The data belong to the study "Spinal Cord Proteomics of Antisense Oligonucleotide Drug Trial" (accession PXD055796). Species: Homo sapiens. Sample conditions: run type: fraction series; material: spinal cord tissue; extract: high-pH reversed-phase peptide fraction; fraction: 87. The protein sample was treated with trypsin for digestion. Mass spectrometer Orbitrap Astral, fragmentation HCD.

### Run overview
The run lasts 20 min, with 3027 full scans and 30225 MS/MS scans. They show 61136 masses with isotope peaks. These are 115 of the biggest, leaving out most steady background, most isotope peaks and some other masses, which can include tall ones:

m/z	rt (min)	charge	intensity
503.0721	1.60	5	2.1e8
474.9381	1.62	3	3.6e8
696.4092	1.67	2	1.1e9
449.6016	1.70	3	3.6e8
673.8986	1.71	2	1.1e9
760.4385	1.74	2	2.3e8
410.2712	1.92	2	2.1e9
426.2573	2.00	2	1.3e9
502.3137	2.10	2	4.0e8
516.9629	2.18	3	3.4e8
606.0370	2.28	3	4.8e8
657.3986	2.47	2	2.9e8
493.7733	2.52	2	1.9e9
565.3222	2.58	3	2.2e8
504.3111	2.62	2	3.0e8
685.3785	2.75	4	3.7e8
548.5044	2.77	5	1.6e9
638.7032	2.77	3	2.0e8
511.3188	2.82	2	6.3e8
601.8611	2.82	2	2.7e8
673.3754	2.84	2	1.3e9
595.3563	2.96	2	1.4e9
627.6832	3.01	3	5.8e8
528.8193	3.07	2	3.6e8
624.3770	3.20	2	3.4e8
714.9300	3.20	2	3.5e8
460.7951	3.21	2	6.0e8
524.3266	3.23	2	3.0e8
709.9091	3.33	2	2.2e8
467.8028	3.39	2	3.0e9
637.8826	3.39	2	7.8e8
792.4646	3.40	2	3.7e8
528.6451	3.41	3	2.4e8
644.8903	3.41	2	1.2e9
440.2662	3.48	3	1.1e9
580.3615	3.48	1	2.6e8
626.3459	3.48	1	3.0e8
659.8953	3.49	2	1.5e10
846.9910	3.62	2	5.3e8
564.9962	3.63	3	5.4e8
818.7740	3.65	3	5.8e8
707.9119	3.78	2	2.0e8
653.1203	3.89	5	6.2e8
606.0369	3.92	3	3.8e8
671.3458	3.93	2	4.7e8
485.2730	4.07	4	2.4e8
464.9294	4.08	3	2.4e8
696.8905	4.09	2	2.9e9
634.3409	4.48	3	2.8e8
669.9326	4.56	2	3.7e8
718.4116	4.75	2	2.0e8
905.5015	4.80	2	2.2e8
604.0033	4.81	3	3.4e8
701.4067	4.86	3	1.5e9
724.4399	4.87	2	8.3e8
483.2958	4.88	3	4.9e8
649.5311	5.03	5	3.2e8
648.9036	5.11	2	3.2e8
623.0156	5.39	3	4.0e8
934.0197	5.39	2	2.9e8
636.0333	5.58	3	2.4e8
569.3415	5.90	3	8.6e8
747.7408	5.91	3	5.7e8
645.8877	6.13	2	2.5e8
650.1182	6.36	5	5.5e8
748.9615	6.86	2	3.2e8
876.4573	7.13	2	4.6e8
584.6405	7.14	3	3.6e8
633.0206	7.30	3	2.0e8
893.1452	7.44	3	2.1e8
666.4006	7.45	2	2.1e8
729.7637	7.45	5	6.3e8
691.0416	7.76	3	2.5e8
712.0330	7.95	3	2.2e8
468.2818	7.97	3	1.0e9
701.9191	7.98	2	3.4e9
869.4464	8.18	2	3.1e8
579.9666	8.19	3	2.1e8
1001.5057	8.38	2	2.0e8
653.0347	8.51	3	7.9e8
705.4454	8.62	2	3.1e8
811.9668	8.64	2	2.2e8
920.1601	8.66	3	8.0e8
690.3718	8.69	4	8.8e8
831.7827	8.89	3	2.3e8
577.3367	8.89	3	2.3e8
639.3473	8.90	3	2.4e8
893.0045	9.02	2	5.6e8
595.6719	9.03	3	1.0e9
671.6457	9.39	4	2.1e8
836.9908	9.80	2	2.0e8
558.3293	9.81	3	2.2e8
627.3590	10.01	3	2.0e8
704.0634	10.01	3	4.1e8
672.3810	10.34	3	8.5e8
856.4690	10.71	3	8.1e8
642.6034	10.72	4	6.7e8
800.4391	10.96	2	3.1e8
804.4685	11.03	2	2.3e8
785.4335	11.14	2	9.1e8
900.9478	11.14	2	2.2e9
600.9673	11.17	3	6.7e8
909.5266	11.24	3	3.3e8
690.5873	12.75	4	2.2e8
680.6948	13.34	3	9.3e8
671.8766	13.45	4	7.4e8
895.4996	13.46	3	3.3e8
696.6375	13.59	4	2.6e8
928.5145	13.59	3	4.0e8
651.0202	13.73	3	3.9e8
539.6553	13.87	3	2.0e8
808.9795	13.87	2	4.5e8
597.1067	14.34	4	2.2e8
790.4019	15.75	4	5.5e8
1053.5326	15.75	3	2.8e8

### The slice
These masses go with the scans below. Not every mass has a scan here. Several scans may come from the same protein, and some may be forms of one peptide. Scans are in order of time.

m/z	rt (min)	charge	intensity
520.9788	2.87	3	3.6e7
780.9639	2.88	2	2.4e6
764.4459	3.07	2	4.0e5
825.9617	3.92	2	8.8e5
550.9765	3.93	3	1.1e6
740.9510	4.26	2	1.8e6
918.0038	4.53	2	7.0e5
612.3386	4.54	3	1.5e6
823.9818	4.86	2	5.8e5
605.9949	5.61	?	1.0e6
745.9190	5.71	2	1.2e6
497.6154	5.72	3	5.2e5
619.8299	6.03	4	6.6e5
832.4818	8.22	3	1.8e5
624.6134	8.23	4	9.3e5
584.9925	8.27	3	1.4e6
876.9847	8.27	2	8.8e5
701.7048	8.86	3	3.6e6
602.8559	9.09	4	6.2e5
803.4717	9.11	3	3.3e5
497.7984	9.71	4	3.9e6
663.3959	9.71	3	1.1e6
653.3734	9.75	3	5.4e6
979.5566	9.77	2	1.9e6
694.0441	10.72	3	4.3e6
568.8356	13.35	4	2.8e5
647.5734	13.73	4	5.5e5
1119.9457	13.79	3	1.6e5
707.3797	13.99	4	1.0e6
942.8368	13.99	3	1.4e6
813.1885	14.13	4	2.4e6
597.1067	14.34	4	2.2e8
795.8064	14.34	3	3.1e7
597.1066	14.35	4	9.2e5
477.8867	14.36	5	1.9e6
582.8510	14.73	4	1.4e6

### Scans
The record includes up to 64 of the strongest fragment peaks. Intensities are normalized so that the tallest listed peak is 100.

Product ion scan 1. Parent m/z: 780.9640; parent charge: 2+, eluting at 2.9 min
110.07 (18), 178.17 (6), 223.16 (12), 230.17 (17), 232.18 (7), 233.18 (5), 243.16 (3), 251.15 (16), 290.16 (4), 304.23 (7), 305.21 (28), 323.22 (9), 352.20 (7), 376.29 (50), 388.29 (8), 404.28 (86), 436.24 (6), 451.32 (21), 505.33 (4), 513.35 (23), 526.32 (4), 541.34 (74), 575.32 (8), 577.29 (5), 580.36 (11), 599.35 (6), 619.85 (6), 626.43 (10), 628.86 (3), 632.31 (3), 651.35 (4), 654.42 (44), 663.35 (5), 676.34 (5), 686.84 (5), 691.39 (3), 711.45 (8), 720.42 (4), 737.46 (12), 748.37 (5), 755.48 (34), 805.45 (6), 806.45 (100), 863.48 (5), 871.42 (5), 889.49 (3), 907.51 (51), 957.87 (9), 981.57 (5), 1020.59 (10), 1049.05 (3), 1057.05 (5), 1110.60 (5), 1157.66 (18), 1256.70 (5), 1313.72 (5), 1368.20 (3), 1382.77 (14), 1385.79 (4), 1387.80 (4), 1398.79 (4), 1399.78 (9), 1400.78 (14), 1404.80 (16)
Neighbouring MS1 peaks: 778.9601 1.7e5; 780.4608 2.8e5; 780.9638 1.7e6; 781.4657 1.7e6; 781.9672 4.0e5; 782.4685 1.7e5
ID: [+304.2071]-VHLTPEEK[+304.2071], almost certain, 99%
Protein: Hemoglobin subunit beta (HBB, P68871) (or a close relative)
What each peak is: 806.45: y4; 404.28: b1; 541.34: b2; 907.51: y5; 376.29: a1; 654.42: b3; 755.48: b4; 305.21: intact tag; 513.35: a2; 451.32: y1; 1157.66: y7; 110.07: Imm-H; 737.46: b4-H2O; 580.36: y2; 1020.59: y6; 626.43: a3; 352.20: HLT internal; 981.57: b6; 1110.60: b7; 691.39: y3-H2O; 889.49: y5-H2O

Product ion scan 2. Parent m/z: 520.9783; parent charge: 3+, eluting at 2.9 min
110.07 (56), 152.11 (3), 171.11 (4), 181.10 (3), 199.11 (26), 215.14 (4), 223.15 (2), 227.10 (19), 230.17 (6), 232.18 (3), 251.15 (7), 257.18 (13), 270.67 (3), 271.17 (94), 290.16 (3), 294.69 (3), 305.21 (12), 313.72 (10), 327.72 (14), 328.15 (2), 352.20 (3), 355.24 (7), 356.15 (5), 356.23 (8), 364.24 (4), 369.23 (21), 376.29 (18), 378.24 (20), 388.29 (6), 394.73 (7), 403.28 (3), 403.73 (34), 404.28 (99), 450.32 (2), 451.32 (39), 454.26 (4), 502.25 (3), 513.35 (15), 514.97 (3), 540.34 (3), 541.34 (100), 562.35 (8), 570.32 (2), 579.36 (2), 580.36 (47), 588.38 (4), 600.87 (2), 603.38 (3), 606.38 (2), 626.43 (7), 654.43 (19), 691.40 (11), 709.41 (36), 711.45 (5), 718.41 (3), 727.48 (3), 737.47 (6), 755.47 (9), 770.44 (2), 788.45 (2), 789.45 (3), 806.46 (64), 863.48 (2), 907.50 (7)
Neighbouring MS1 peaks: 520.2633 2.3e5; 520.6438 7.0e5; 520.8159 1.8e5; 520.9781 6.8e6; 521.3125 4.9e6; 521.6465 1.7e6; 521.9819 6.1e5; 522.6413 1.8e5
The same neutral mass as scan 1, in a different charge state and at about the same time. Shared peaks include scan 1's b1, b2, b3, b4, y1, y2, y4 and y5.
ID: [+304.2071]-VHLTPEEK[+304.2071], almost certain, 99%
Protein: Hemoglobin subunit beta (HBB, P68871) (or a close relative)
What each peak is: 541.34: b2; 404.28: b1; 271.17: b2^2+; 806.46: y4; 110.07: Imm-H; 580.36: y2; 451.32: y1; 709.41: y3; 403.73: y4^2+; 199.11: TP internal; 369.23: b4-H2O^2+; 378.24: b4^2+; 227.10: PE internal; 654.43: b3; 376.29: a1; 513.35: a2; 327.72: b3^2+; 305.21: intact tag; 691.40: y3-H2O; 755.47: b4; 562.35: y2-H2O; 394.73: y4-H2O^2+; 251.15: HL internal; 626.43: a3; 907.50: y5; 737.47: b4-H2O; 356.15: PEE internal; 215.14: LT internal; 454.26: y5^2+; 171.11: TP-CO internal; 514.97: p-H2O^3+; 727.48: a4; 181.10: TP-H2O internal; 352.20: HLT internal; 328.15: TPE internal; 570.32: y7-H2O^2+; 223.15: HL-CO internal; 788.45: y4-H2O

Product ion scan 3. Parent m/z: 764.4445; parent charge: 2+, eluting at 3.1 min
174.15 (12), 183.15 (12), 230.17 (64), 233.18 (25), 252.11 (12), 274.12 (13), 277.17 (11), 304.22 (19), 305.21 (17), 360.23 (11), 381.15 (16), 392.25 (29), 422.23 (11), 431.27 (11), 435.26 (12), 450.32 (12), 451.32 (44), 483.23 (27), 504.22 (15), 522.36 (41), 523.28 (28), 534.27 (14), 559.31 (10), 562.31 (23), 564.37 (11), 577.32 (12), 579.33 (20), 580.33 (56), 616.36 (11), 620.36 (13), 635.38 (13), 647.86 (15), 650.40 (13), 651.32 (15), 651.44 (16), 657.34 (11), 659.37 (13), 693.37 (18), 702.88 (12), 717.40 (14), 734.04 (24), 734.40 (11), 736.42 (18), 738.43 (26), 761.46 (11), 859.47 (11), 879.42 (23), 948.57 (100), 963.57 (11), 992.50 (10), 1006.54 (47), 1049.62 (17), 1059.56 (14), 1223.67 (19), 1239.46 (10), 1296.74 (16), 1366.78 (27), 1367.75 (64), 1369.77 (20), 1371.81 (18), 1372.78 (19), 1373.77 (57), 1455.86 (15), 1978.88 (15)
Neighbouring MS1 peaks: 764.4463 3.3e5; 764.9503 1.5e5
ID: [+304.2071]-SSTPLSEAK[+304.2071], almost certain, 99%
Protein: Microtubule-associated protein 1B (MAP1B, P46821)
What each peak is: 948.57: y6; 580.33: b3; 1006.54: b7; 451.32: y1; 522.36: y2; 392.25: b1; 738.43: y4; 562.31: b3-H2O; 305.21: intact tag; 1049.62: y7; 1059.56: b8-H2O; 659.37: b4-H2O

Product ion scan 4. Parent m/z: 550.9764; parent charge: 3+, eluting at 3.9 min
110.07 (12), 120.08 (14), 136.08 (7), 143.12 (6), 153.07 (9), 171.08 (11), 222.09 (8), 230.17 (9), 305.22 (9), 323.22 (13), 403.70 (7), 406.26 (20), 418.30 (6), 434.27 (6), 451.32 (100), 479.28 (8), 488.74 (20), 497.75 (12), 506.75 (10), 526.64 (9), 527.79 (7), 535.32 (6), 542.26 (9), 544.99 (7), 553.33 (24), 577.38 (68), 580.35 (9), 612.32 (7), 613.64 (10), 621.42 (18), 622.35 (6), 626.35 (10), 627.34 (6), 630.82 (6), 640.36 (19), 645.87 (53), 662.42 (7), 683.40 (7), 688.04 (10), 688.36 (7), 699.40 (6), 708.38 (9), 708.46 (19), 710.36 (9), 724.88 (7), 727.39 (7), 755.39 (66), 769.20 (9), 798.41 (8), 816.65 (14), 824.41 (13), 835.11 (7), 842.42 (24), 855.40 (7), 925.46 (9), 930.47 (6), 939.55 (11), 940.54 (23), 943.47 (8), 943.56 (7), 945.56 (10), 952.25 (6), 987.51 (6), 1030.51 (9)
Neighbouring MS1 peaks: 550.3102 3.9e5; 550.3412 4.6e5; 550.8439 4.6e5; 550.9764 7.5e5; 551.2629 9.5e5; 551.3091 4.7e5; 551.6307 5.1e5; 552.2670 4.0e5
ID: [+304.2071]-TFSDSTSAVK[+304.2071], almost certain, 99%
Protein: Microtubule-associated protein 1B (MAP1B, P46821)
What each peak is: 451.32: y1; 755.39: b4; 553.33: b2; 842.42: b5; 406.26: b1; 708.46: y4; 640.36: b3; 621.42: y3; 120.08: Imm-F; 824.41: b5-H2O; 1030.51: b7; 925.46: b6-H2O; 305.22: intact tag; 943.47: b6; 727.39: a4; 622.35: b3-H2O; 535.32: b2-H2O

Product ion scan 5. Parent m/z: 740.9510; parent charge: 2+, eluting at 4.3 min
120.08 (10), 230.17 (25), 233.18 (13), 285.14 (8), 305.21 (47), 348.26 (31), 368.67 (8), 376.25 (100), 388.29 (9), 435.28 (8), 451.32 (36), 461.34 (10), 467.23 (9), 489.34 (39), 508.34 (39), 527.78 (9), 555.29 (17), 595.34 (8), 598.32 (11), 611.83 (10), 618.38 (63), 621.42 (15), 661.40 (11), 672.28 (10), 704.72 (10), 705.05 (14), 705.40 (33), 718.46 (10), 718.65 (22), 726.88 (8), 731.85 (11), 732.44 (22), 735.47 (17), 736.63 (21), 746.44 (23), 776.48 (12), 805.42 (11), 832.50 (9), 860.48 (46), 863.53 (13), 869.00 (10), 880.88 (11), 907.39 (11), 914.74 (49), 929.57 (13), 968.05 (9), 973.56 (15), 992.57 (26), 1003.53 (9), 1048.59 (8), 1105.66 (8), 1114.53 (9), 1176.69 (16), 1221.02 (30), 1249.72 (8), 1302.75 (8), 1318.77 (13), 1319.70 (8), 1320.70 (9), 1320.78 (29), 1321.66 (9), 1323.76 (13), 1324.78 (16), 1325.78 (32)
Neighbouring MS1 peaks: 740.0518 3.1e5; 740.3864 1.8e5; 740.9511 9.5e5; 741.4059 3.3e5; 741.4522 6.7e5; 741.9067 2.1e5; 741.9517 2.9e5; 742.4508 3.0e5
ID: [+304.2071]-AIEQNLGK[+304.2071], almost certain, 99%
Protein: Microtubule-associated protein 1B (MAP1B, P46821)
What each peak is: 376.25: b1; 618.38: b3; 305.21: intact tag; 860.48: b5; 489.34: b2; 508.34: y2; 451.32: y1; 348.26: a1; 992.57: y6; 746.44: b4; 732.44: p-NH3^2+; 735.47: y4; 621.42: y3; 973.56: b6; 863.53: y5; 461.34: a2; 1105.66: y7

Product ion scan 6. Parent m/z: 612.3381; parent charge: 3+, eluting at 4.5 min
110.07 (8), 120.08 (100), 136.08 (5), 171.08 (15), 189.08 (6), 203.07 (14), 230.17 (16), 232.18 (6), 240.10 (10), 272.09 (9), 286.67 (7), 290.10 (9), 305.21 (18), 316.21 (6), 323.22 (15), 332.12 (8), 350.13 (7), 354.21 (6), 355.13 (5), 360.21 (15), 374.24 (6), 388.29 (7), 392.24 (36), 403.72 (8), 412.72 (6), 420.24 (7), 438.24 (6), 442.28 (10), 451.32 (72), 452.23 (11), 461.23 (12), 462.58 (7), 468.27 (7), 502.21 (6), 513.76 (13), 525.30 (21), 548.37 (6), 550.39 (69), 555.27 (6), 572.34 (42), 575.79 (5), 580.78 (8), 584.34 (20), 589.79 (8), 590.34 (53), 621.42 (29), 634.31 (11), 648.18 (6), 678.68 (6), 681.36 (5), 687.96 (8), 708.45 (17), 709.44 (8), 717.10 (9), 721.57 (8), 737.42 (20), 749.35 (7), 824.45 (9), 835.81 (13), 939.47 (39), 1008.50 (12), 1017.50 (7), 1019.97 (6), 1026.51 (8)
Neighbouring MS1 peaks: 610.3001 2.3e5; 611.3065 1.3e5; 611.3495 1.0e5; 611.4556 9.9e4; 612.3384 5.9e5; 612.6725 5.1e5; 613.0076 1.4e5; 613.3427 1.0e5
Against scan 4, this peptide measures about 184.09 Da heavier. Recurring here: scan 4's y1, y3 and y4. Shifted by that mass: that scan's b1 to 590.34 (b3 here), b2 to 737.42 (b4 here), b3 to 824.45 (b5 here), b4 to 939.47 (b6 here), b5 to 1026.51 (b7 here).
ID: [+304.2071]-SPTFSDSTSAVK[+304.2071], almost certain, 99%
Protein: Microtubule-associated protein 1B (MAP1B, P46821)
What each peak is: 120.08: Imm-F; 451.32: y1; 550.39: y2; 590.34: b3; 572.34: b3-H2O; 939.47: b6; 392.24: b1; 621.42: y3; 737.42: b4; 305.21: intact tag; 708.45: y4; 171.08: ST-H2O internal; 203.07: SD internal; 1008.50: b7-H2O; 290.10: SDS internal; 272.09: SDS-H2O internal; 824.45: b5; 332.12: FSD-H2O internal; 1026.51: b7; 350.13: FSD internal; 189.08: ST internal

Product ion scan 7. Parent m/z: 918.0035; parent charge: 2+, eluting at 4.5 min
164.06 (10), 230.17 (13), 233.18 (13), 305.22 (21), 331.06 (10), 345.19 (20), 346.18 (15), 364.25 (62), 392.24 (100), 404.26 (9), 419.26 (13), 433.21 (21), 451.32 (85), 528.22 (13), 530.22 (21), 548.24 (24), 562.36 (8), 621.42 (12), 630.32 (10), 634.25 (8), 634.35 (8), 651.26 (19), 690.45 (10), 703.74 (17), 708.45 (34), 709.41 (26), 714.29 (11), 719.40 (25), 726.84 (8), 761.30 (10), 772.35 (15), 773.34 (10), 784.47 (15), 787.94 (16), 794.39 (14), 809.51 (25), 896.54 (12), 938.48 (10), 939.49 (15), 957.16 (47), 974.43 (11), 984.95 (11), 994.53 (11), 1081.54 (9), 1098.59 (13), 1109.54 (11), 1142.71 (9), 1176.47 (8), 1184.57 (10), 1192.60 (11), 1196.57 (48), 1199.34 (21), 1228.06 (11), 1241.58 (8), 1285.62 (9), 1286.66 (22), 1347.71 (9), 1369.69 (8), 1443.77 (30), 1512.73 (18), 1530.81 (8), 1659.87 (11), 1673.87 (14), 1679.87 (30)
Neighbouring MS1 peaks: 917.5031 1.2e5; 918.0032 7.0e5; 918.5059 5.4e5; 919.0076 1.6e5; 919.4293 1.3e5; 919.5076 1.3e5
The same neutral mass as scan 6, in a different charge state and at about the same time. Shared peaks include that scan's b1, b6, y1, y3 and y4.
ID: [+304.2071]-SPTFSDSTSAVK[+304.2071], almost certain, 99%
Protein: Microtubule-associated protein 1B (MAP1B, P46821)
What each peak is: 392.24: b1; 451.32: y1; 364.25: a1; 1196.57: b9-H2O; 708.45: y4; 1443.77: y11; 809.51: y5; 719.40: b4-H2O; 548.24: PTFSD internal; 433.21: PTFS internal; 939.49: b6; 346.18: PTF internal; 1098.59: y8; 621.42: y3; 896.54: y6; 1109.54: b8-H2O; 994.53: y7-NH3; 690.45: y4-H2O; 1285.62: b10; 562.36: a3

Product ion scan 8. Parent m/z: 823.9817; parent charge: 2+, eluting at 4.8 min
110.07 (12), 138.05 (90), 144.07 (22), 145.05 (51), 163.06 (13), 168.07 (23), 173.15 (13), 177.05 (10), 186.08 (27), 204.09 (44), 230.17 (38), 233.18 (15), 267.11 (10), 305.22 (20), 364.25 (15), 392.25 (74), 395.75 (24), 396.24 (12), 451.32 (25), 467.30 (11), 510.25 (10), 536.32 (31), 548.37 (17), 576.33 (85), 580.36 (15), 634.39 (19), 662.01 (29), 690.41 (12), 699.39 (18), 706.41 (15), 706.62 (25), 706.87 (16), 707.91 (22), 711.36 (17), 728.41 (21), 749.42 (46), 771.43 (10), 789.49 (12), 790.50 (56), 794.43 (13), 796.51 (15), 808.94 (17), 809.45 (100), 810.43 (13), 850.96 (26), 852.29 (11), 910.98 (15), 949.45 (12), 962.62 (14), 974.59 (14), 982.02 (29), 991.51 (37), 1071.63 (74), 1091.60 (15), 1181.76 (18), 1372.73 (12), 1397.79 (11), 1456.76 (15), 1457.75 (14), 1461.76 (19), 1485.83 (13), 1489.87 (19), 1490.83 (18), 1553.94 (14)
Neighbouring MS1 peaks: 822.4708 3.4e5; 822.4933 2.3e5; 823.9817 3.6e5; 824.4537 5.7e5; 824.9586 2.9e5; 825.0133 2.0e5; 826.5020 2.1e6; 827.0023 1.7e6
ID: [+304.2071]-SPSPPSPLEK[+304.2071], almost certain, 99%
Protein: Microtubule-associated protein 1B (MAP1B, P46821)
What each peak is: 576.33: b3; 392.25: b1; 1071.63: y7; 790.50: y4; 536.32: y7^2+; 451.32: y1; 305.22: intact tag; 580.36: y2; 364.25: a1; 974.59: y6

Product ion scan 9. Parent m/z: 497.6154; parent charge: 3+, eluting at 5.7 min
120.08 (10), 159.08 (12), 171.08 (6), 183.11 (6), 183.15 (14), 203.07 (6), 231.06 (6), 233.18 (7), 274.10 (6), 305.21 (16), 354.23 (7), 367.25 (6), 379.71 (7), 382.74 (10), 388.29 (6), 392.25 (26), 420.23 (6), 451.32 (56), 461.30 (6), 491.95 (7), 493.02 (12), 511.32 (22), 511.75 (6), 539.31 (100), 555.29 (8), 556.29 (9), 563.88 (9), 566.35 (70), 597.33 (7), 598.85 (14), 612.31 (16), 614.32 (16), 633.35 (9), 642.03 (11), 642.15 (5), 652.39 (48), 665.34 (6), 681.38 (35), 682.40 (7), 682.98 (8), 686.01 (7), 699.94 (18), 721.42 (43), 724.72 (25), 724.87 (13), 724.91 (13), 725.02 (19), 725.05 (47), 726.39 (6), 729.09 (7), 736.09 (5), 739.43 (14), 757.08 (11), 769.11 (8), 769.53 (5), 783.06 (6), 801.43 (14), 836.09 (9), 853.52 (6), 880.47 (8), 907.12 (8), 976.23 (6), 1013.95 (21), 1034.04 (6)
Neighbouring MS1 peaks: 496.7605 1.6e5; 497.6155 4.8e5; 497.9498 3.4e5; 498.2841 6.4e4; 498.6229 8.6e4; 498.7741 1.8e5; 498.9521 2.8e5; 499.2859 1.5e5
ID: [+304.2071]-SFLSADDK[+304.2071], almost certain, 99%
Protein: Microtubule-associated protein 1B (MAP1B, P46821)
What each peak is: 539.31: b2; 566.35: y2; 451.32: y1; 652.39: b3; 721.42: b4-H2O; 681.38: y3; 392.25: b1; 511.32: a2; 305.21: intact tag; 739.43: b4; 159.08: SA internal; 120.08: Imm-F; 491.95: p-NH3^3+; 274.10: SAD internal; 420.23: y5^2+; 231.06: DD internal; 203.07: DD-CO internal

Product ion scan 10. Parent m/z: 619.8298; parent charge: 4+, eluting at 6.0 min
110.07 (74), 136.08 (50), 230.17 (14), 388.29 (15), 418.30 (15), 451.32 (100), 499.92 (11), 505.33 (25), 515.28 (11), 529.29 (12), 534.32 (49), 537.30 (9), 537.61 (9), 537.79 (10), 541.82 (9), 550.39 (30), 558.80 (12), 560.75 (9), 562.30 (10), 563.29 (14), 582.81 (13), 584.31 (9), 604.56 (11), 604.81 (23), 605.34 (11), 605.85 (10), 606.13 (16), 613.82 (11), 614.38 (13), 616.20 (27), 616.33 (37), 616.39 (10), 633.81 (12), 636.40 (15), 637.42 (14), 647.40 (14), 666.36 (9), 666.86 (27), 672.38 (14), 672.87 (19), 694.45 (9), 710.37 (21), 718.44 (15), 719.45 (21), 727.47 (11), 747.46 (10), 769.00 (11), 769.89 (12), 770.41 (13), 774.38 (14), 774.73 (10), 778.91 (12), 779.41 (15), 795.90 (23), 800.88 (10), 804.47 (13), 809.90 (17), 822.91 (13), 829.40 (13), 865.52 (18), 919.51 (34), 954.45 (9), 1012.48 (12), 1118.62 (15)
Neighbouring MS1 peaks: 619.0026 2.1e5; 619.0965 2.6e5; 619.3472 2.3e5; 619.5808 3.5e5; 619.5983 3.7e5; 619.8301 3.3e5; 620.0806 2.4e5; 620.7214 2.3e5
ID: none found

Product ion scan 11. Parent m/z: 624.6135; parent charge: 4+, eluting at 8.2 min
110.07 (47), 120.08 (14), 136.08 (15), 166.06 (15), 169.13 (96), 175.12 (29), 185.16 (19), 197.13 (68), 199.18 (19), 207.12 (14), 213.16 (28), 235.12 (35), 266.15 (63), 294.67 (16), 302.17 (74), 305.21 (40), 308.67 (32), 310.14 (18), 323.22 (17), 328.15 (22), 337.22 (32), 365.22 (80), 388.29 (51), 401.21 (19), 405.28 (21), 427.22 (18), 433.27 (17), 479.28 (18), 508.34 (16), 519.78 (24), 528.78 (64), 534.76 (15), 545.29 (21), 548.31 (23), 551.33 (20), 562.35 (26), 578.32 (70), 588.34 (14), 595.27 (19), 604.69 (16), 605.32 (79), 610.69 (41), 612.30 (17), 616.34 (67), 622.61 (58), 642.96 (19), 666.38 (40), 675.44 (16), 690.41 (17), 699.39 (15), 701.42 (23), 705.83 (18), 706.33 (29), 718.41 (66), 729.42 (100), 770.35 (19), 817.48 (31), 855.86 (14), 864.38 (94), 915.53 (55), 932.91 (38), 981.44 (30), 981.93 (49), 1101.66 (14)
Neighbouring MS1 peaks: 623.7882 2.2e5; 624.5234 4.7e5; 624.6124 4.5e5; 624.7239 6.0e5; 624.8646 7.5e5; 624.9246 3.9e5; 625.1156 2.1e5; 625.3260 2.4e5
ID: [+304.2071]-SSHLPTEVIEK[+304.2071]PPAVPVS, highly likely, 90%
Protein: Microtubule-associated protein 1B (MAP1B, P46821)
What each peak is: 729.42: b4; 365.22: b4^2+; 302.17: y3; 578.32: b8^2+; 616.34: b3; 528.78: b7^2+; 266.15: PPA internal; 915.53: b11^2+; 110.07: Imm-H; 610.69: b11^3+; 305.21: intact tag; 666.38: y7; 308.67: b3^2+; 519.78: b7-H2O^2+; 701.42: a4; 328.15: PTE internal; 427.22: PTEV internal; 479.28: b2; 310.14: PTE-H2O internal; 675.44: IEK[+304.2071] internal; 699.39: b10^2+; 588.34: a3

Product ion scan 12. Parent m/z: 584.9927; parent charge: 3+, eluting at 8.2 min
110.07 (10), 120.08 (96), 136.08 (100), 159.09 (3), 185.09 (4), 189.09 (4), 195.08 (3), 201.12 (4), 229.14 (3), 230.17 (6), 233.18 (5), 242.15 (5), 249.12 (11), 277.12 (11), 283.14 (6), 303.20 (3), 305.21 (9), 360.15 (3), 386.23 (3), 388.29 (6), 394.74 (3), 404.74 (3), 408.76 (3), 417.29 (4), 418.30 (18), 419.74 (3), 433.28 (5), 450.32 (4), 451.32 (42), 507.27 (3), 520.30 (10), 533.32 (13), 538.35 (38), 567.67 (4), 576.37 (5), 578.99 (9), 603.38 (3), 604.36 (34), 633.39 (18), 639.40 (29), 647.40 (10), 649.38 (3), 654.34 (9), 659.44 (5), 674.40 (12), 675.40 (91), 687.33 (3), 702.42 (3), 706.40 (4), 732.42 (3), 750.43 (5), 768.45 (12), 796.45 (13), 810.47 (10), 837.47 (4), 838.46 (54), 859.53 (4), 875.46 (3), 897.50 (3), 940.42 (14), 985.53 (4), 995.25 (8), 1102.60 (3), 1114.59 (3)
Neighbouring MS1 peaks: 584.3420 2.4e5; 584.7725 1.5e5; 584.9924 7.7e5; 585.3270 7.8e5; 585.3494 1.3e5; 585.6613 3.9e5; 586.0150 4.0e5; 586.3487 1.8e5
ID: [+304.2071]-IDAAYFETSK[+304.2071], almost certain, 99%
Protein: Gamma-tubulin complex component 3 (TUBGCP3, Q96CW5)
What each peak is: 136.08: Imm-Y; 120.08: Imm-F; 675.40: b4; 838.46: b5; 451.32: y1; 538.35: y2; 604.36: b3; 639.40: y3; 418.30: b1; 533.32: b2; 768.45: y4; 277.12: FE internal; 249.12: FE-CO internal; 647.40: a4; 810.47: a5; 578.99: p-H2O^3+; 305.21: intact tag; 750.43: y4-H2O; 576.37: a3; 985.53: b6; 189.09: TS internal; 1114.59: b7; 897.50: y5-H2O

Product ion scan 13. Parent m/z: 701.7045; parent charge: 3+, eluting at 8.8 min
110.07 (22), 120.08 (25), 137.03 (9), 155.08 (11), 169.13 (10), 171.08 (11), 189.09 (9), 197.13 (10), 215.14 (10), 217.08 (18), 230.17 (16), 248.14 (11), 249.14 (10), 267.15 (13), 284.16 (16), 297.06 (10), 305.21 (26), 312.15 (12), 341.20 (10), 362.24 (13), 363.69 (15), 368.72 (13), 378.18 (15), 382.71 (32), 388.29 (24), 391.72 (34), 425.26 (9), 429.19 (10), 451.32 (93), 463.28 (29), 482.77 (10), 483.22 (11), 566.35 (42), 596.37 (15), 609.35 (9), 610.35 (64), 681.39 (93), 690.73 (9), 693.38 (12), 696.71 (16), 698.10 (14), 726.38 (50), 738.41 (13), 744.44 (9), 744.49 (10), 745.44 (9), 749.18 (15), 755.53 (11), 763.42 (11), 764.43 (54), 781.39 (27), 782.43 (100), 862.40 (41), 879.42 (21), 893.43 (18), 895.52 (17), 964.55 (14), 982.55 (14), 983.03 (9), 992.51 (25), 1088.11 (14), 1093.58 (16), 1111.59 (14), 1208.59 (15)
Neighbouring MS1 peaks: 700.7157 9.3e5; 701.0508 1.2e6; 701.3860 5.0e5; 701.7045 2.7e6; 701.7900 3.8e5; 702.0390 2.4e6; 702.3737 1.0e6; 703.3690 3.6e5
ID: [+304.2071]-GTFATLSELH[+15.9949]C[+57.0215]DK[+304.2071], highly likely, 90%
Protein: Hemoglobin subunit beta (HBB, P68871) (or a close relative)
What each peak is: 782.43: b5; 451.32: y1; 681.39: b4; 610.35: b3; 764.43: b5-H2O; 726.38: y3; 566.35: y2; 862.40: y4-NH3; 463.28: b2; 305.21: intact tag; 992.51: y5; 120.08: Imm-F; 110.07: Imm-H; 879.42: y4; 217.08: SE internal; 895.52: b6; 1093.58: b8-H2O; 1208.59: y7; 363.69: y3^2+; 964.55: b7-H2O; 982.55: b7; 1111.59: b8; 267.15: LH[+15.9949] internal; 362.24: b1; 483.22: SELH[+15.9949] internal; 215.14: TL internal; 197.13: TL-H2O internal; 189.09: SE-CO internal

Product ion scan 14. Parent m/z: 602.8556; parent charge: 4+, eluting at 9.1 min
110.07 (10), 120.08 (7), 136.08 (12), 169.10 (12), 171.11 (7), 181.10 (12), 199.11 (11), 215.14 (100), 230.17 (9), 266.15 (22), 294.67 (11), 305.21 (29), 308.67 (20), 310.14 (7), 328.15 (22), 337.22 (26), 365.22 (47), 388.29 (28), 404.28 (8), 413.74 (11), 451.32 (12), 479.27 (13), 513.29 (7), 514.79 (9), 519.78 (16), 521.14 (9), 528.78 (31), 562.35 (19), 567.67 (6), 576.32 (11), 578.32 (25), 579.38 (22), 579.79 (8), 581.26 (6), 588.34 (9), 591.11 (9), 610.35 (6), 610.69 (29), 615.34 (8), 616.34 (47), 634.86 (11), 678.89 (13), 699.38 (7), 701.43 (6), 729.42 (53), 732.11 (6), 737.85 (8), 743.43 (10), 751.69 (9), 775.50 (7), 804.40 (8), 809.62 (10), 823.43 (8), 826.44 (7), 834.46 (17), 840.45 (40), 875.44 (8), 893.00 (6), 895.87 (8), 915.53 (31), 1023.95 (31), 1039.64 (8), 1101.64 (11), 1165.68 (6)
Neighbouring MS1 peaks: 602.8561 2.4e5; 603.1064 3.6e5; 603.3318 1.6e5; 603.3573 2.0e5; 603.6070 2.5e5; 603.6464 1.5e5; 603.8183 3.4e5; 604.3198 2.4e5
Compared with scan 11, the neutral mass is about 87.03 Da lighter. Shared peaks include that scan's b3^2+, b4, b4^2+, b7^2+, b8^2+, b10^2+, b11^2+ and b11^3+. Moved by the same mass: scan 11's y3 to 215.14 (y2 here).
ID: [+304.2071]-SSHLPTEVIEK[+304.2071]PPAVPV, almost certain, 99%
Protein: Microtubule-associated protein 1B (MAP1B, P46821)
What each peak is: 215.14: y2; 729.42: b4; 365.22: b4^2+; 616.34: b3; 528.78: b7^2+; 915.53: b11^2+; 610.69: b11^3+; 305.21: intact tag; 578.32: b8^2+; 328.15: PTE internal; 266.15: PPA internal; 308.67: b3^2+; 562.35: y8-NH3^2+; 519.78: b7-H2O^2+; 479.27: b2; 181.10: PT-H2O internal; 169.10: PA internal; 634.86: b9^2+; 413.74: b5^2+; 199.11: PT internal; 110.07: Imm-H; 588.34: a3; 171.11: AV internal; 310.14: PTE-H2O internal; 699.38: b10^2+; 732.11: b15^3+; 701.43: a4

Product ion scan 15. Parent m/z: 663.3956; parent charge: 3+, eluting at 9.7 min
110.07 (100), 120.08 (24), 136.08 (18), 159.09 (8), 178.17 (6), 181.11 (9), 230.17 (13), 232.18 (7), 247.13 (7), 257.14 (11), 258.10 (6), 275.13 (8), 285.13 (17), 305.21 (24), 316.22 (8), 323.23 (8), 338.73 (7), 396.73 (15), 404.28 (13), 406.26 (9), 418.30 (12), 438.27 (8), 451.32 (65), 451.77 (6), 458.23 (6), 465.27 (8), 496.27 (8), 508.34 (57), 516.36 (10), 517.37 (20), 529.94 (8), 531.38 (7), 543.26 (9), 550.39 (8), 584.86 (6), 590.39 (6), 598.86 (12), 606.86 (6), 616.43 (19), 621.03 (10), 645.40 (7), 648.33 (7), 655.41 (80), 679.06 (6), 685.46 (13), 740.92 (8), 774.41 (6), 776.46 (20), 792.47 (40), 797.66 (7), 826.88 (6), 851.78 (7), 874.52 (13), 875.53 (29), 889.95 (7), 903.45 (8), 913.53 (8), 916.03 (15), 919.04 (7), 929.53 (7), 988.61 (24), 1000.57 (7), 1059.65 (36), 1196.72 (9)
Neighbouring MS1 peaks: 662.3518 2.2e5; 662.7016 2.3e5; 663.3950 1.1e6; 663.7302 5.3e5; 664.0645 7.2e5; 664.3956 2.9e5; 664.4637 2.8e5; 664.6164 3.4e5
ID: [+304.2071]-VLVC[+57.0215]VLAHHFGK[+304.2071], almost certain, 99%
Protein: Hemoglobin subunit beta (HBB, P68871) (or a close relative)
What each peak is: 110.07: Imm-H; 655.41: y3; 451.32: y1; 508.34: y2; 792.47: y4; 1059.65: b7; 875.53: b5; 988.61: b6; 120.08: Imm-F; 305.21: intact tag; 776.46: b4; 517.37: b2; 616.43: b3; 285.13: HF internal; 396.73: y4^2+; 404.28: b1; 598.86: b8^2+; 257.14: HF-CO internal; 1196.72: b8; 275.13: HH internal; 740.92: b10^2+; 465.27: y5^2+; 929.53: y5; 247.13: HH-CO internal; 1000.57: y6; 606.86: y8^2+

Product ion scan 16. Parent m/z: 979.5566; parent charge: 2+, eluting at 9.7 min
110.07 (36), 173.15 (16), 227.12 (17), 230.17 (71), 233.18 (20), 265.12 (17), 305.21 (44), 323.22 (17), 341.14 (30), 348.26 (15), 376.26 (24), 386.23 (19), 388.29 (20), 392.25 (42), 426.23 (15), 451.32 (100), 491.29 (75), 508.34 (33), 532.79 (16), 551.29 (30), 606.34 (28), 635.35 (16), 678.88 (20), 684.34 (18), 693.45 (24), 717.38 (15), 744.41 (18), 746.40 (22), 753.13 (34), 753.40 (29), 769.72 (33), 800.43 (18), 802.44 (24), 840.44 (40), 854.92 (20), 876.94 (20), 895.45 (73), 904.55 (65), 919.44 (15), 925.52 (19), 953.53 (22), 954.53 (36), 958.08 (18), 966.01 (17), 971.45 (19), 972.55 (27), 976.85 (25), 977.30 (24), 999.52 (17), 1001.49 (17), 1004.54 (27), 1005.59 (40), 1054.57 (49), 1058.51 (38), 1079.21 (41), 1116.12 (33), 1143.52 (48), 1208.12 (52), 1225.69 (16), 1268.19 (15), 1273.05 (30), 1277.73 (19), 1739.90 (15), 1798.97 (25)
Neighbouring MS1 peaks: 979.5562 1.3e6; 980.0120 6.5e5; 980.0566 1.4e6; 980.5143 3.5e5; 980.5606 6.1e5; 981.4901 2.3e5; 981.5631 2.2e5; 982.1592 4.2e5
ID: [+304.2071]-SVN[+0.9840]FSLTPNEIK[+304.2071], almost certain, 98%
Protein: Microtubule-associated protein 1B (MAP1B, P46821)
What each peak is: 451.32: y1; 904.55: y5; 1054.57: b7; 305.21: intact tag; 392.25: b1; 840.44: b5; 1005.59: y6; 341.14: PNE internal; 753.40: b4; 606.34: b3; 693.45: y3; 953.53: b6; 925.52: a6; 426.23: LTPN internal

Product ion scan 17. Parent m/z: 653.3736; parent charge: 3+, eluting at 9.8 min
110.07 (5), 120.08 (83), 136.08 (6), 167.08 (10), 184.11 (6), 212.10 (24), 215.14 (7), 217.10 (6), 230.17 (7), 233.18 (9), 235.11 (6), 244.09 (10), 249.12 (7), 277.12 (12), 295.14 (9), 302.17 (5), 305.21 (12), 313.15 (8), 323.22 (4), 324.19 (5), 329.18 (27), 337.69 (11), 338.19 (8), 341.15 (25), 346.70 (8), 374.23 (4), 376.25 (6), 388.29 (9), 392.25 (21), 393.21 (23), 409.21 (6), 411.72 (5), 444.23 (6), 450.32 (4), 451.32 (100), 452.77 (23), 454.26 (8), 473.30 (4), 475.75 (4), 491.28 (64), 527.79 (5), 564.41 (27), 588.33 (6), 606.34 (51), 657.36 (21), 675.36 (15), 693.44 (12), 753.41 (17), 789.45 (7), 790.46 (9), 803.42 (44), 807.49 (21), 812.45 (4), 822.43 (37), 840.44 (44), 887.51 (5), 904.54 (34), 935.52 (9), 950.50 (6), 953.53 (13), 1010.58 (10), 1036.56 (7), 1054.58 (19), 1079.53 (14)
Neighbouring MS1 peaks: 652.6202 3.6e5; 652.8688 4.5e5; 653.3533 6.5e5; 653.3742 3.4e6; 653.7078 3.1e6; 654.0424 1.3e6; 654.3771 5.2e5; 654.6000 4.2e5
The same neutral mass as scan 16, in a different charge state and at about the same time. Shared peaks include that scan's b3, b4, b5, b6, b7, y1, y3 and y5.
ID: [+304.2071]-SVN[+0.9840]FSLTPNEIK[+304.2071], almost certain, 99%
Protein: Microtubule-associated protein 1B (MAP1B, P46821)
What each peak is: 451.32: y1; 120.08: Imm-F; 606.34: b3; 840.44: b5; 822.43: b5-H2O; 904.54: y5; 564.41: y2; 341.15: PNE internal; 212.10: PN internal; 452.77: y5^2+; 807.49: y4; 392.25: b1; 1054.58: b7; 753.41: b4; 953.53: b6; 305.21: intact tag; 693.44: y3; 244.09: NE internal; 295.14: TPN-H2O internal; 790.46: y4-NH3; 935.52: b6-H2O; 313.15: TPN internal; 1036.56: b7-H2O; 215.14: LT internal; 588.33: b3-H2O; 217.10: FS-H2O internal; 184.11: PN-CO internal; 235.11: FS internal; 302.17: SLT internal; 887.51: y5-NH3; 473.30: b2-H2O; 812.45: a5

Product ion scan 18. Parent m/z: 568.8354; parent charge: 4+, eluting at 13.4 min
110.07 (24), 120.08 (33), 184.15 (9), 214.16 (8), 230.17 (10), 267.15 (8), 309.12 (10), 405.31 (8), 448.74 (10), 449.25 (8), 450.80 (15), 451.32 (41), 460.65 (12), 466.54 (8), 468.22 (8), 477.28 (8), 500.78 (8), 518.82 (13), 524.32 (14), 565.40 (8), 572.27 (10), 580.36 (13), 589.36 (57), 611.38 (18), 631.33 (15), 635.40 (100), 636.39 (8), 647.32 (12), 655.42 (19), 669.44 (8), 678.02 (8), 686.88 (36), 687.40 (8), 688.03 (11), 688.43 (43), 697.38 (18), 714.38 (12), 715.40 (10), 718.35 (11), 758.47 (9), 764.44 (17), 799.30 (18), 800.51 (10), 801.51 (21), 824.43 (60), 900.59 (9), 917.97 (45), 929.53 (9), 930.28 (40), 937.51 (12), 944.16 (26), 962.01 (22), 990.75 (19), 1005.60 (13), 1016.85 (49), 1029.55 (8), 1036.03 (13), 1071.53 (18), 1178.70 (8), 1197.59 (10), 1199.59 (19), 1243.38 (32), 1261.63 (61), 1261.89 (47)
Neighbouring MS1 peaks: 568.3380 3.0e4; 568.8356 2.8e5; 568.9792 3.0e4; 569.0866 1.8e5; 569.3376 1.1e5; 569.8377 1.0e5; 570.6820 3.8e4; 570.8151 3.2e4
Against scan 15, the neutral mass is about 284.15 Da heavier. The peaks in common include scan 15's y1, y3 and y5. Moved by the same mass: that scan's b1 to 688.43 (b4 here), b2 to 801.51 (b5 here), b3 to 900.59 (b6 here).
ID: [+304.2071]-LGNVLVC[+57.0215]VLAHHFGK[+304.2071], almost certain, 99%
Protein: Hemoglobin subunit beta (HBB, P68871) (or a close relative)
What each peak is: 589.36: b3; 688.43: b4; 451.32: y1; 686.88: y9^2+; 120.08: Imm-F; 110.07: Imm-H; 801.51: b5; 655.42: y3; 900.59: b6; 929.53: y5; 500.78: y6^2+

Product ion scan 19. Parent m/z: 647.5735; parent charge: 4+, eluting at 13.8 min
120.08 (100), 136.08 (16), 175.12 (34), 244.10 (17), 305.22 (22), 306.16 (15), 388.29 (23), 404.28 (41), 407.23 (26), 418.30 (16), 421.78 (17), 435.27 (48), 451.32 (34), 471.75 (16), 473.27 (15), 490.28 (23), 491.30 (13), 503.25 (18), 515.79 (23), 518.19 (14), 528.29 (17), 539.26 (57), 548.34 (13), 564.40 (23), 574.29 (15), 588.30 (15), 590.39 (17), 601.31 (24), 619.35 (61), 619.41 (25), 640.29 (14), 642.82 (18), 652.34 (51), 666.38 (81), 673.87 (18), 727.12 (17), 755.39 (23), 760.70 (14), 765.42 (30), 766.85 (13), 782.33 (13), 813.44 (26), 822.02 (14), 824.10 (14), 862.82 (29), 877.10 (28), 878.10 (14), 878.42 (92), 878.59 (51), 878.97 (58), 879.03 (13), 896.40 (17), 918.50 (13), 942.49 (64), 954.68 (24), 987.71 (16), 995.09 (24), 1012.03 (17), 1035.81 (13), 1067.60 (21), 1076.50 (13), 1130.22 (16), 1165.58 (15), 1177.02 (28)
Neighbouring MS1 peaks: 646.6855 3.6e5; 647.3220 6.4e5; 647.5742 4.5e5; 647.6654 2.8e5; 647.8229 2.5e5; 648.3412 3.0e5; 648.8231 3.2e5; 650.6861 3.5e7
ID: [+304.2071]-VFDFELSSQDM[+15.9949]TTLLSYNR isolated at M+1, highly likely, 90%
Protein: Aldo-keto reductase family 1 member B1 (AKR1B1, P15121)
What each peak is: 120.08: Imm-F; 878.42: y15-H2O^2+; 666.38: b3; 942.49: b5; 539.26: y4; 652.34: y5; 404.28: b1; 175.12: y1; 765.42: y6; 813.44: b4; 305.22: intact tag; 642.82: p-H2O^4+; 136.08: Imm-Y; 1165.58: y10-CH4SO

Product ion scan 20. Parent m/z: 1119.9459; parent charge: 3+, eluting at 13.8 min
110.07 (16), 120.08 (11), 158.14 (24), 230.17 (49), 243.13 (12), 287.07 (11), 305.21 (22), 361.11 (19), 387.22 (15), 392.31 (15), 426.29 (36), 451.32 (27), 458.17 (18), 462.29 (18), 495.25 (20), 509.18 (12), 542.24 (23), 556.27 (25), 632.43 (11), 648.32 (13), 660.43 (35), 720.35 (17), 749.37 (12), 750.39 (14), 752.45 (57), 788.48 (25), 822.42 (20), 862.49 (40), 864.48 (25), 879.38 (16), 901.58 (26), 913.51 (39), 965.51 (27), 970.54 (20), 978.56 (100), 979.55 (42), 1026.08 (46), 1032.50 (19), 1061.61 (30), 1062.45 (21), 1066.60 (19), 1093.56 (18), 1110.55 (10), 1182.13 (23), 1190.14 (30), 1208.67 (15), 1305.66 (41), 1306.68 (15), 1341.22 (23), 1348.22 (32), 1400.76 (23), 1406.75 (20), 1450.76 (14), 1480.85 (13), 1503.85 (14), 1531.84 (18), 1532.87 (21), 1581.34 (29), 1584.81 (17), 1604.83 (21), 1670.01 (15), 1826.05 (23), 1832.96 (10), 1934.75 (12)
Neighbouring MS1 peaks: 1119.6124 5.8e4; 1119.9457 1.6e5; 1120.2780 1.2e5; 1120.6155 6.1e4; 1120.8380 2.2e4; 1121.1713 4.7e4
ID: [+304.2071]-ELLQLC[+57.0215]EDLIWNK[+304.2071]DPEATEK[+304.2071] isolated at M+1, almost certain, 99%
Protein: Methionine synthase (MTR, Q99707)
What each peak is: 978.56: y6; 752.45: y4; 1305.66: b8; 913.51: y10^2+; 660.43: b3; 1061.61: b6; 1190.14: b14^2+; 451.32: y1; 901.58: b5; 788.48: b4; 1400.76: b9-H2O; 305.21: intact tag; 1531.84: b10; 1093.56: y7; 632.43: a3

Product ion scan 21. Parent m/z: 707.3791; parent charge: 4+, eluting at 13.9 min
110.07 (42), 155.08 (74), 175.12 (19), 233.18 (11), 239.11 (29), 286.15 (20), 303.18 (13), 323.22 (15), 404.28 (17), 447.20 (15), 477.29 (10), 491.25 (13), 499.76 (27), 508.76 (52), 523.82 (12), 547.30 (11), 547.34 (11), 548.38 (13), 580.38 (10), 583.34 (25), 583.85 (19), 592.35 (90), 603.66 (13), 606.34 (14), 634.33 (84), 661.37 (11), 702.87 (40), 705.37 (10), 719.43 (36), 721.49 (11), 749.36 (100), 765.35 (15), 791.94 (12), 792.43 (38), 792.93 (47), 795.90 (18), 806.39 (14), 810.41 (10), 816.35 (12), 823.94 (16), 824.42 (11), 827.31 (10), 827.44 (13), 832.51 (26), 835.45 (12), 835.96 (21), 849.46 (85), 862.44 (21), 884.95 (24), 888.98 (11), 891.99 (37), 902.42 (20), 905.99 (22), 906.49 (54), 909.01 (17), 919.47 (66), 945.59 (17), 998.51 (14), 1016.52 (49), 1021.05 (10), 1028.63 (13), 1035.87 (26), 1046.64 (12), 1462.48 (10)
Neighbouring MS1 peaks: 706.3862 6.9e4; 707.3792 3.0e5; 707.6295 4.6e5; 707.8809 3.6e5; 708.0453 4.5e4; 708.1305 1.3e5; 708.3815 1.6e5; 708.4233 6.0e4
ID: [+304.2071]-VDSILLTHIGDDNLPGIN[+0.9840]SMLQR, almost certain, 99%
Protein: Microtubule-associated protein 1B (MAP1B, P46821)
What each peak is: 749.36: y6; 592.35: b8^2+; 849.46: b13^2+; 634.33: y5; 155.08: PG internal; 919.47: y8; 508.76: y9^2+; 1016.52: y9; 792.93: b12^2+ iso1; 110.07: Imm-H; 702.87: p-H2O^4+; 792.43: b12^2+; 719.43: b4; 239.11: TH internal; 499.76: y9-H2O^2+; 832.51: b5; 583.34: b8-H2O^2+; 905.99: b14^2+; 862.44: y7; 286.15: y2-NH3; 175.12: y1; 945.59: b6; 404.28: b1; 998.51: y9-H2O; 606.34: b3; 303.18: y2; 1028.63: b7-H2O; 1046.64: b7; 547.30: y4

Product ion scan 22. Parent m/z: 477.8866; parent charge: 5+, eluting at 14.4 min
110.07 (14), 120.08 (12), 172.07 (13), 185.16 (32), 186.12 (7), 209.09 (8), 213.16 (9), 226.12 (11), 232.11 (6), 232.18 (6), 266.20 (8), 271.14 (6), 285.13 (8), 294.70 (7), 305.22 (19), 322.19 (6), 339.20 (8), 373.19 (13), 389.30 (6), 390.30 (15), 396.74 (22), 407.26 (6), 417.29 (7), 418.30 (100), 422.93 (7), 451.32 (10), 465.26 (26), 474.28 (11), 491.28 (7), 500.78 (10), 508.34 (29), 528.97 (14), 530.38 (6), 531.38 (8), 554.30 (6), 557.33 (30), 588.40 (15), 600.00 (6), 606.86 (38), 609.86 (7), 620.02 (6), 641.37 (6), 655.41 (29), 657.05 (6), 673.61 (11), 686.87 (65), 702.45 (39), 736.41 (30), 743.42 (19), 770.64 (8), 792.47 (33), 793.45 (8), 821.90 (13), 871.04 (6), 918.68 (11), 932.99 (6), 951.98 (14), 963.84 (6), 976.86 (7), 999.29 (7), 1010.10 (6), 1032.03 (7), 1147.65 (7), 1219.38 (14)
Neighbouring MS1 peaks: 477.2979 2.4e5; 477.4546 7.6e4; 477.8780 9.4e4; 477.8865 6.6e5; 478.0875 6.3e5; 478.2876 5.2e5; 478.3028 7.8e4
Against scan 18, the neutral mass is about 113.08 Da heavier. Recurring here: that scan's y1, y3, y6^2+ and y9^2+. Shifted by that mass: scan 18's b3 to 702.45 (b4 here).
ID: [+304.2071]-LLGNVLVC[+57.0215]VLAHHFGK[+304.2071], almost certain, 99%
Protein: Hemoglobin subunit beta (HBB, P68871) (or a close relative)
What each peak is: 418.30: b1; 686.87: y9^2+; 702.45: b4; 606.86: y8^2+; 792.47: y4; 185.16: VL-CO internal; 736.41: y10^2+; 557.33: y7^2+; 655.41: y3; 508.34: y2; 465.26: y5^2+; 396.74: y4^2+; 305.22: intact tag; 588.40: b3; 390.30: a1; 528.97: y11^3+; 110.07: Imm-H; 172.07: GN internal; 120.08: Imm-F; 474.28: p-H2O^5+; 451.32: y1; 500.78: y6^2+; 213.16: VL internal; 285.13: HF internal; 531.38: b2; 271.14: GNV internal; 600.00: y13^3+; 322.19: LAH internal

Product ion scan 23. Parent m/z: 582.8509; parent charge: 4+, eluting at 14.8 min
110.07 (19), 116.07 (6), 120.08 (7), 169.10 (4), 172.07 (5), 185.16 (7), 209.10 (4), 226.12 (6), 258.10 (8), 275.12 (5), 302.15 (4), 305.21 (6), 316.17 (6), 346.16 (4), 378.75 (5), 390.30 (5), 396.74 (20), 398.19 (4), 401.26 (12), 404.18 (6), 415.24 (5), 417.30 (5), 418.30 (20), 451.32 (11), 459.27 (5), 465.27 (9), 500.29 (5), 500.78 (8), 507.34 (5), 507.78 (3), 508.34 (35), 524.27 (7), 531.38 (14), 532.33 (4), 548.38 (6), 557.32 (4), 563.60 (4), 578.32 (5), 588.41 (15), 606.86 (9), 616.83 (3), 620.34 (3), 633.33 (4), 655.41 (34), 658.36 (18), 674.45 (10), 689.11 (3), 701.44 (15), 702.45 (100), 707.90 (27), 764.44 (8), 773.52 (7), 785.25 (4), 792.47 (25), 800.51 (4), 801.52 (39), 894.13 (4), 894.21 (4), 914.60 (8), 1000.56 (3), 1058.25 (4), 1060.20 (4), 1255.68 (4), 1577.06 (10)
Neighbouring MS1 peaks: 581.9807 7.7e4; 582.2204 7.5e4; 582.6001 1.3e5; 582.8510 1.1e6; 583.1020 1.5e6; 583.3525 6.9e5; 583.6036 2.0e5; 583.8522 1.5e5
Against scan 22, this peptide measures about 57.02 Da lighter. Shared peaks include that scan's y2, y3, y4, y4^2+, y5^2+, y6^2+, y7^2+ and y8^2+. Shifted by that mass, divided by the ion's charge: that scan's y9^2+ to 658.36, y10^2+ to 707.90.
ID: [+304.2071]-LLGNVLVCVLAHHFGK[+304.2071], almost certain, 99%
Protein: Hemoglobin subunit beta (HBB, P68871) (or a close relative)
What each peak is: 702.45: b4; 801.52: b5; 508.34: y2; 655.41: y3; 707.90: y10^2+; 792.47: y4; 418.30: b1; 396.74: y4^2+; 110.07: Imm-H; 658.36: y9^2+; 588.41: b3; 531.38: b2; 451.32: y1; 674.45: a4; 465.27: y5^2+; 606.86: y8^2+; 914.60: b6; 500.78: y6^2+; 764.44: y11^2+; 120.08: Imm-F; 773.52: a5; 316.17: LVC internal; 305.21: intact tag; 172.07: GN internal; 390.30: a1; 275.12: HH internal; 415.24: VLVC internal; 302.15: VCV internal; 346.16: AHH internal; 209.10: AH internal; 557.32: y7^2+; 1000.56: y6

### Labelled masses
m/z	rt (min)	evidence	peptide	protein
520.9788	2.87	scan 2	[+304.2071]-VHLTPEEK[+304.2071]	HBB (or a close relative)
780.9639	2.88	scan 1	[+304.2071]-VHLTPEEK[+304.2071]	HBB (or a close relative)
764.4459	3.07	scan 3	[+304.2071]-SSTPLSEAK[+304.2071]	MAP1B
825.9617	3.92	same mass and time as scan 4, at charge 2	[+304.2071]-TFSDSTSAVK[+304.2071]	MAP1B
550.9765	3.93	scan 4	[+304.2071]-TFSDSTSAVK[+304.2071]	MAP1B
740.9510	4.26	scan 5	[+304.2071]-AIEQNLGK[+304.2071]	MAP1B
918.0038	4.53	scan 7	[+304.2071]-SPTFSDSTSAVK[+304.2071]	MAP1B
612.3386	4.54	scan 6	[+304.2071]-SPTFSDSTSAVK[+304.2071]	MAP1B
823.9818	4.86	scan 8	[+304.2071]-SPSPPSPLEK[+304.2071]	MAP1B
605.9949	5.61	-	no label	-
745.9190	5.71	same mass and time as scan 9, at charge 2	[+304.2071]-SFLSADDK[+304.2071]	MAP1B
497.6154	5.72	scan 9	[+304.2071]-SFLSADDK[+304.2071]	MAP1B
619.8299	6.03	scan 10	no label	-
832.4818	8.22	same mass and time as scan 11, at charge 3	[+304.2071]-SSHLPTEVIEK[+304.2071]PPAVPVS	MAP1B
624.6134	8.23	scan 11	[+304.2071]-SSHLPTEVIEK[+304.2071]PPAVPVS	MAP1B
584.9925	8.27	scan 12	[+304.2071]-IDAAYFETSK[+304.2071]	TUBGCP3
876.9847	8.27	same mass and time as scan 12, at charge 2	[+304.2071]-IDAAYFETSK[+304.2071]	TUBGCP3
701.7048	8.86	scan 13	[+304.2071]-GTFATLSELH[+15.9949]C[+57.0215]DK[+304.2071]	HBB (or a close relative)
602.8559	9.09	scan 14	[+304.2071]-SSHLPTEVIEK[+304.2071]PPAVPV	MAP1B
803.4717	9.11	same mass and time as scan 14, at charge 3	[+304.2071]-SSHLPTEVIEK[+304.2071]PPAVPV	MAP1B
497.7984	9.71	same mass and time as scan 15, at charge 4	[+304.2071]-VLVC[+57.0215]VLAHHFGK[+304.2071]	HBB (or a close relative)
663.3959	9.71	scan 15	[+304.2071]-VLVC[+57.0215]VLAHHFGK[+304.2071]	HBB (or a close relative)
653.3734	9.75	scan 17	[+304.2071]-SVN[+0.9840]FSLTPNEIK[+304.2071]	MAP1B
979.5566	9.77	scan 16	[+304.2071]-SVN[+0.9840]FSLTPNEIK[+304.2071]	MAP1B
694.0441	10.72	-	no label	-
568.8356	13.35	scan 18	[+304.2071]-LGNVLVC[+57.0215]VLAHHFGK[+304.2071]	HBB (or a close relative)
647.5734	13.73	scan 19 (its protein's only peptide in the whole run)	[+304.2071]-VFDFELSSQDM[+15.9949]TTLLSYNR isolated at M+1	AKR1B1 (rests on one peptide)
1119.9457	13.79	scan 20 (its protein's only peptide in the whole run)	[+304.2071]-ELLQLC[+57.0215]EDLIWNK[+304.2071]DPEATEK[+304.2071] isolated at M+1	MTR (rests on one peptide)
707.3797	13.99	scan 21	[+304.2071]-VDSILLTHIGDDNLPGIN[+0.9840]SMLQR	MAP1B
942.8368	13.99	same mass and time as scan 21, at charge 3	[+304.2071]-VDSILLTHIGDDNLPGIN[+0.9840]SMLQR	MAP1B
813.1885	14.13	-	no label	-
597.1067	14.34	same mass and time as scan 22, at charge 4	[+304.2071]-LLGNVLVC[+57.0215]VLAHHFGK[+304.2071]	HBB (or a close relative)
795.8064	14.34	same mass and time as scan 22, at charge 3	[+304.2071]-LLGNVLVC[+57.0215]VLAHHFGK[+304.2071]	HBB (or a close relative)
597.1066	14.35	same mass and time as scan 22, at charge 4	[+304.2071]-LLGNVLVC[+57.0215]VLAHHFGK[+304.2071]	HBB (or a close relative)
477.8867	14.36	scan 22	[+304.2071]-LLGNVLVC[+57.0215]VLAHHFGK[+304.2071]	HBB (or a close relative)
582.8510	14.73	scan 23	[+304.2071]-LLGNVLVCVLAHHFGK[+304.2071]	HBB (or a close relative)

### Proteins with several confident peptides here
- Scans 1, 2, 13, 15, 18, 22 and 23: 5 peptides of Hemoglobin subunit beta (HBB, P68871). These scans cover residues 2-9, 84-96 and 106-121 of its 147 residues. 1 of the peptides could also come from a close relative.
- Scans 3, 4, 5, 6, 7, 8, 9, 11, 14, 16, 17 and 21: 10 peptides of Microtubule-associated protein 1B (MAP1B, P46821). These scans cover residues 304-326, 742-750, 1260-1269, 1276-1287, 1345-1362, 1412-1419, 1797-1808 and 2226-2233 of its 2468 residues.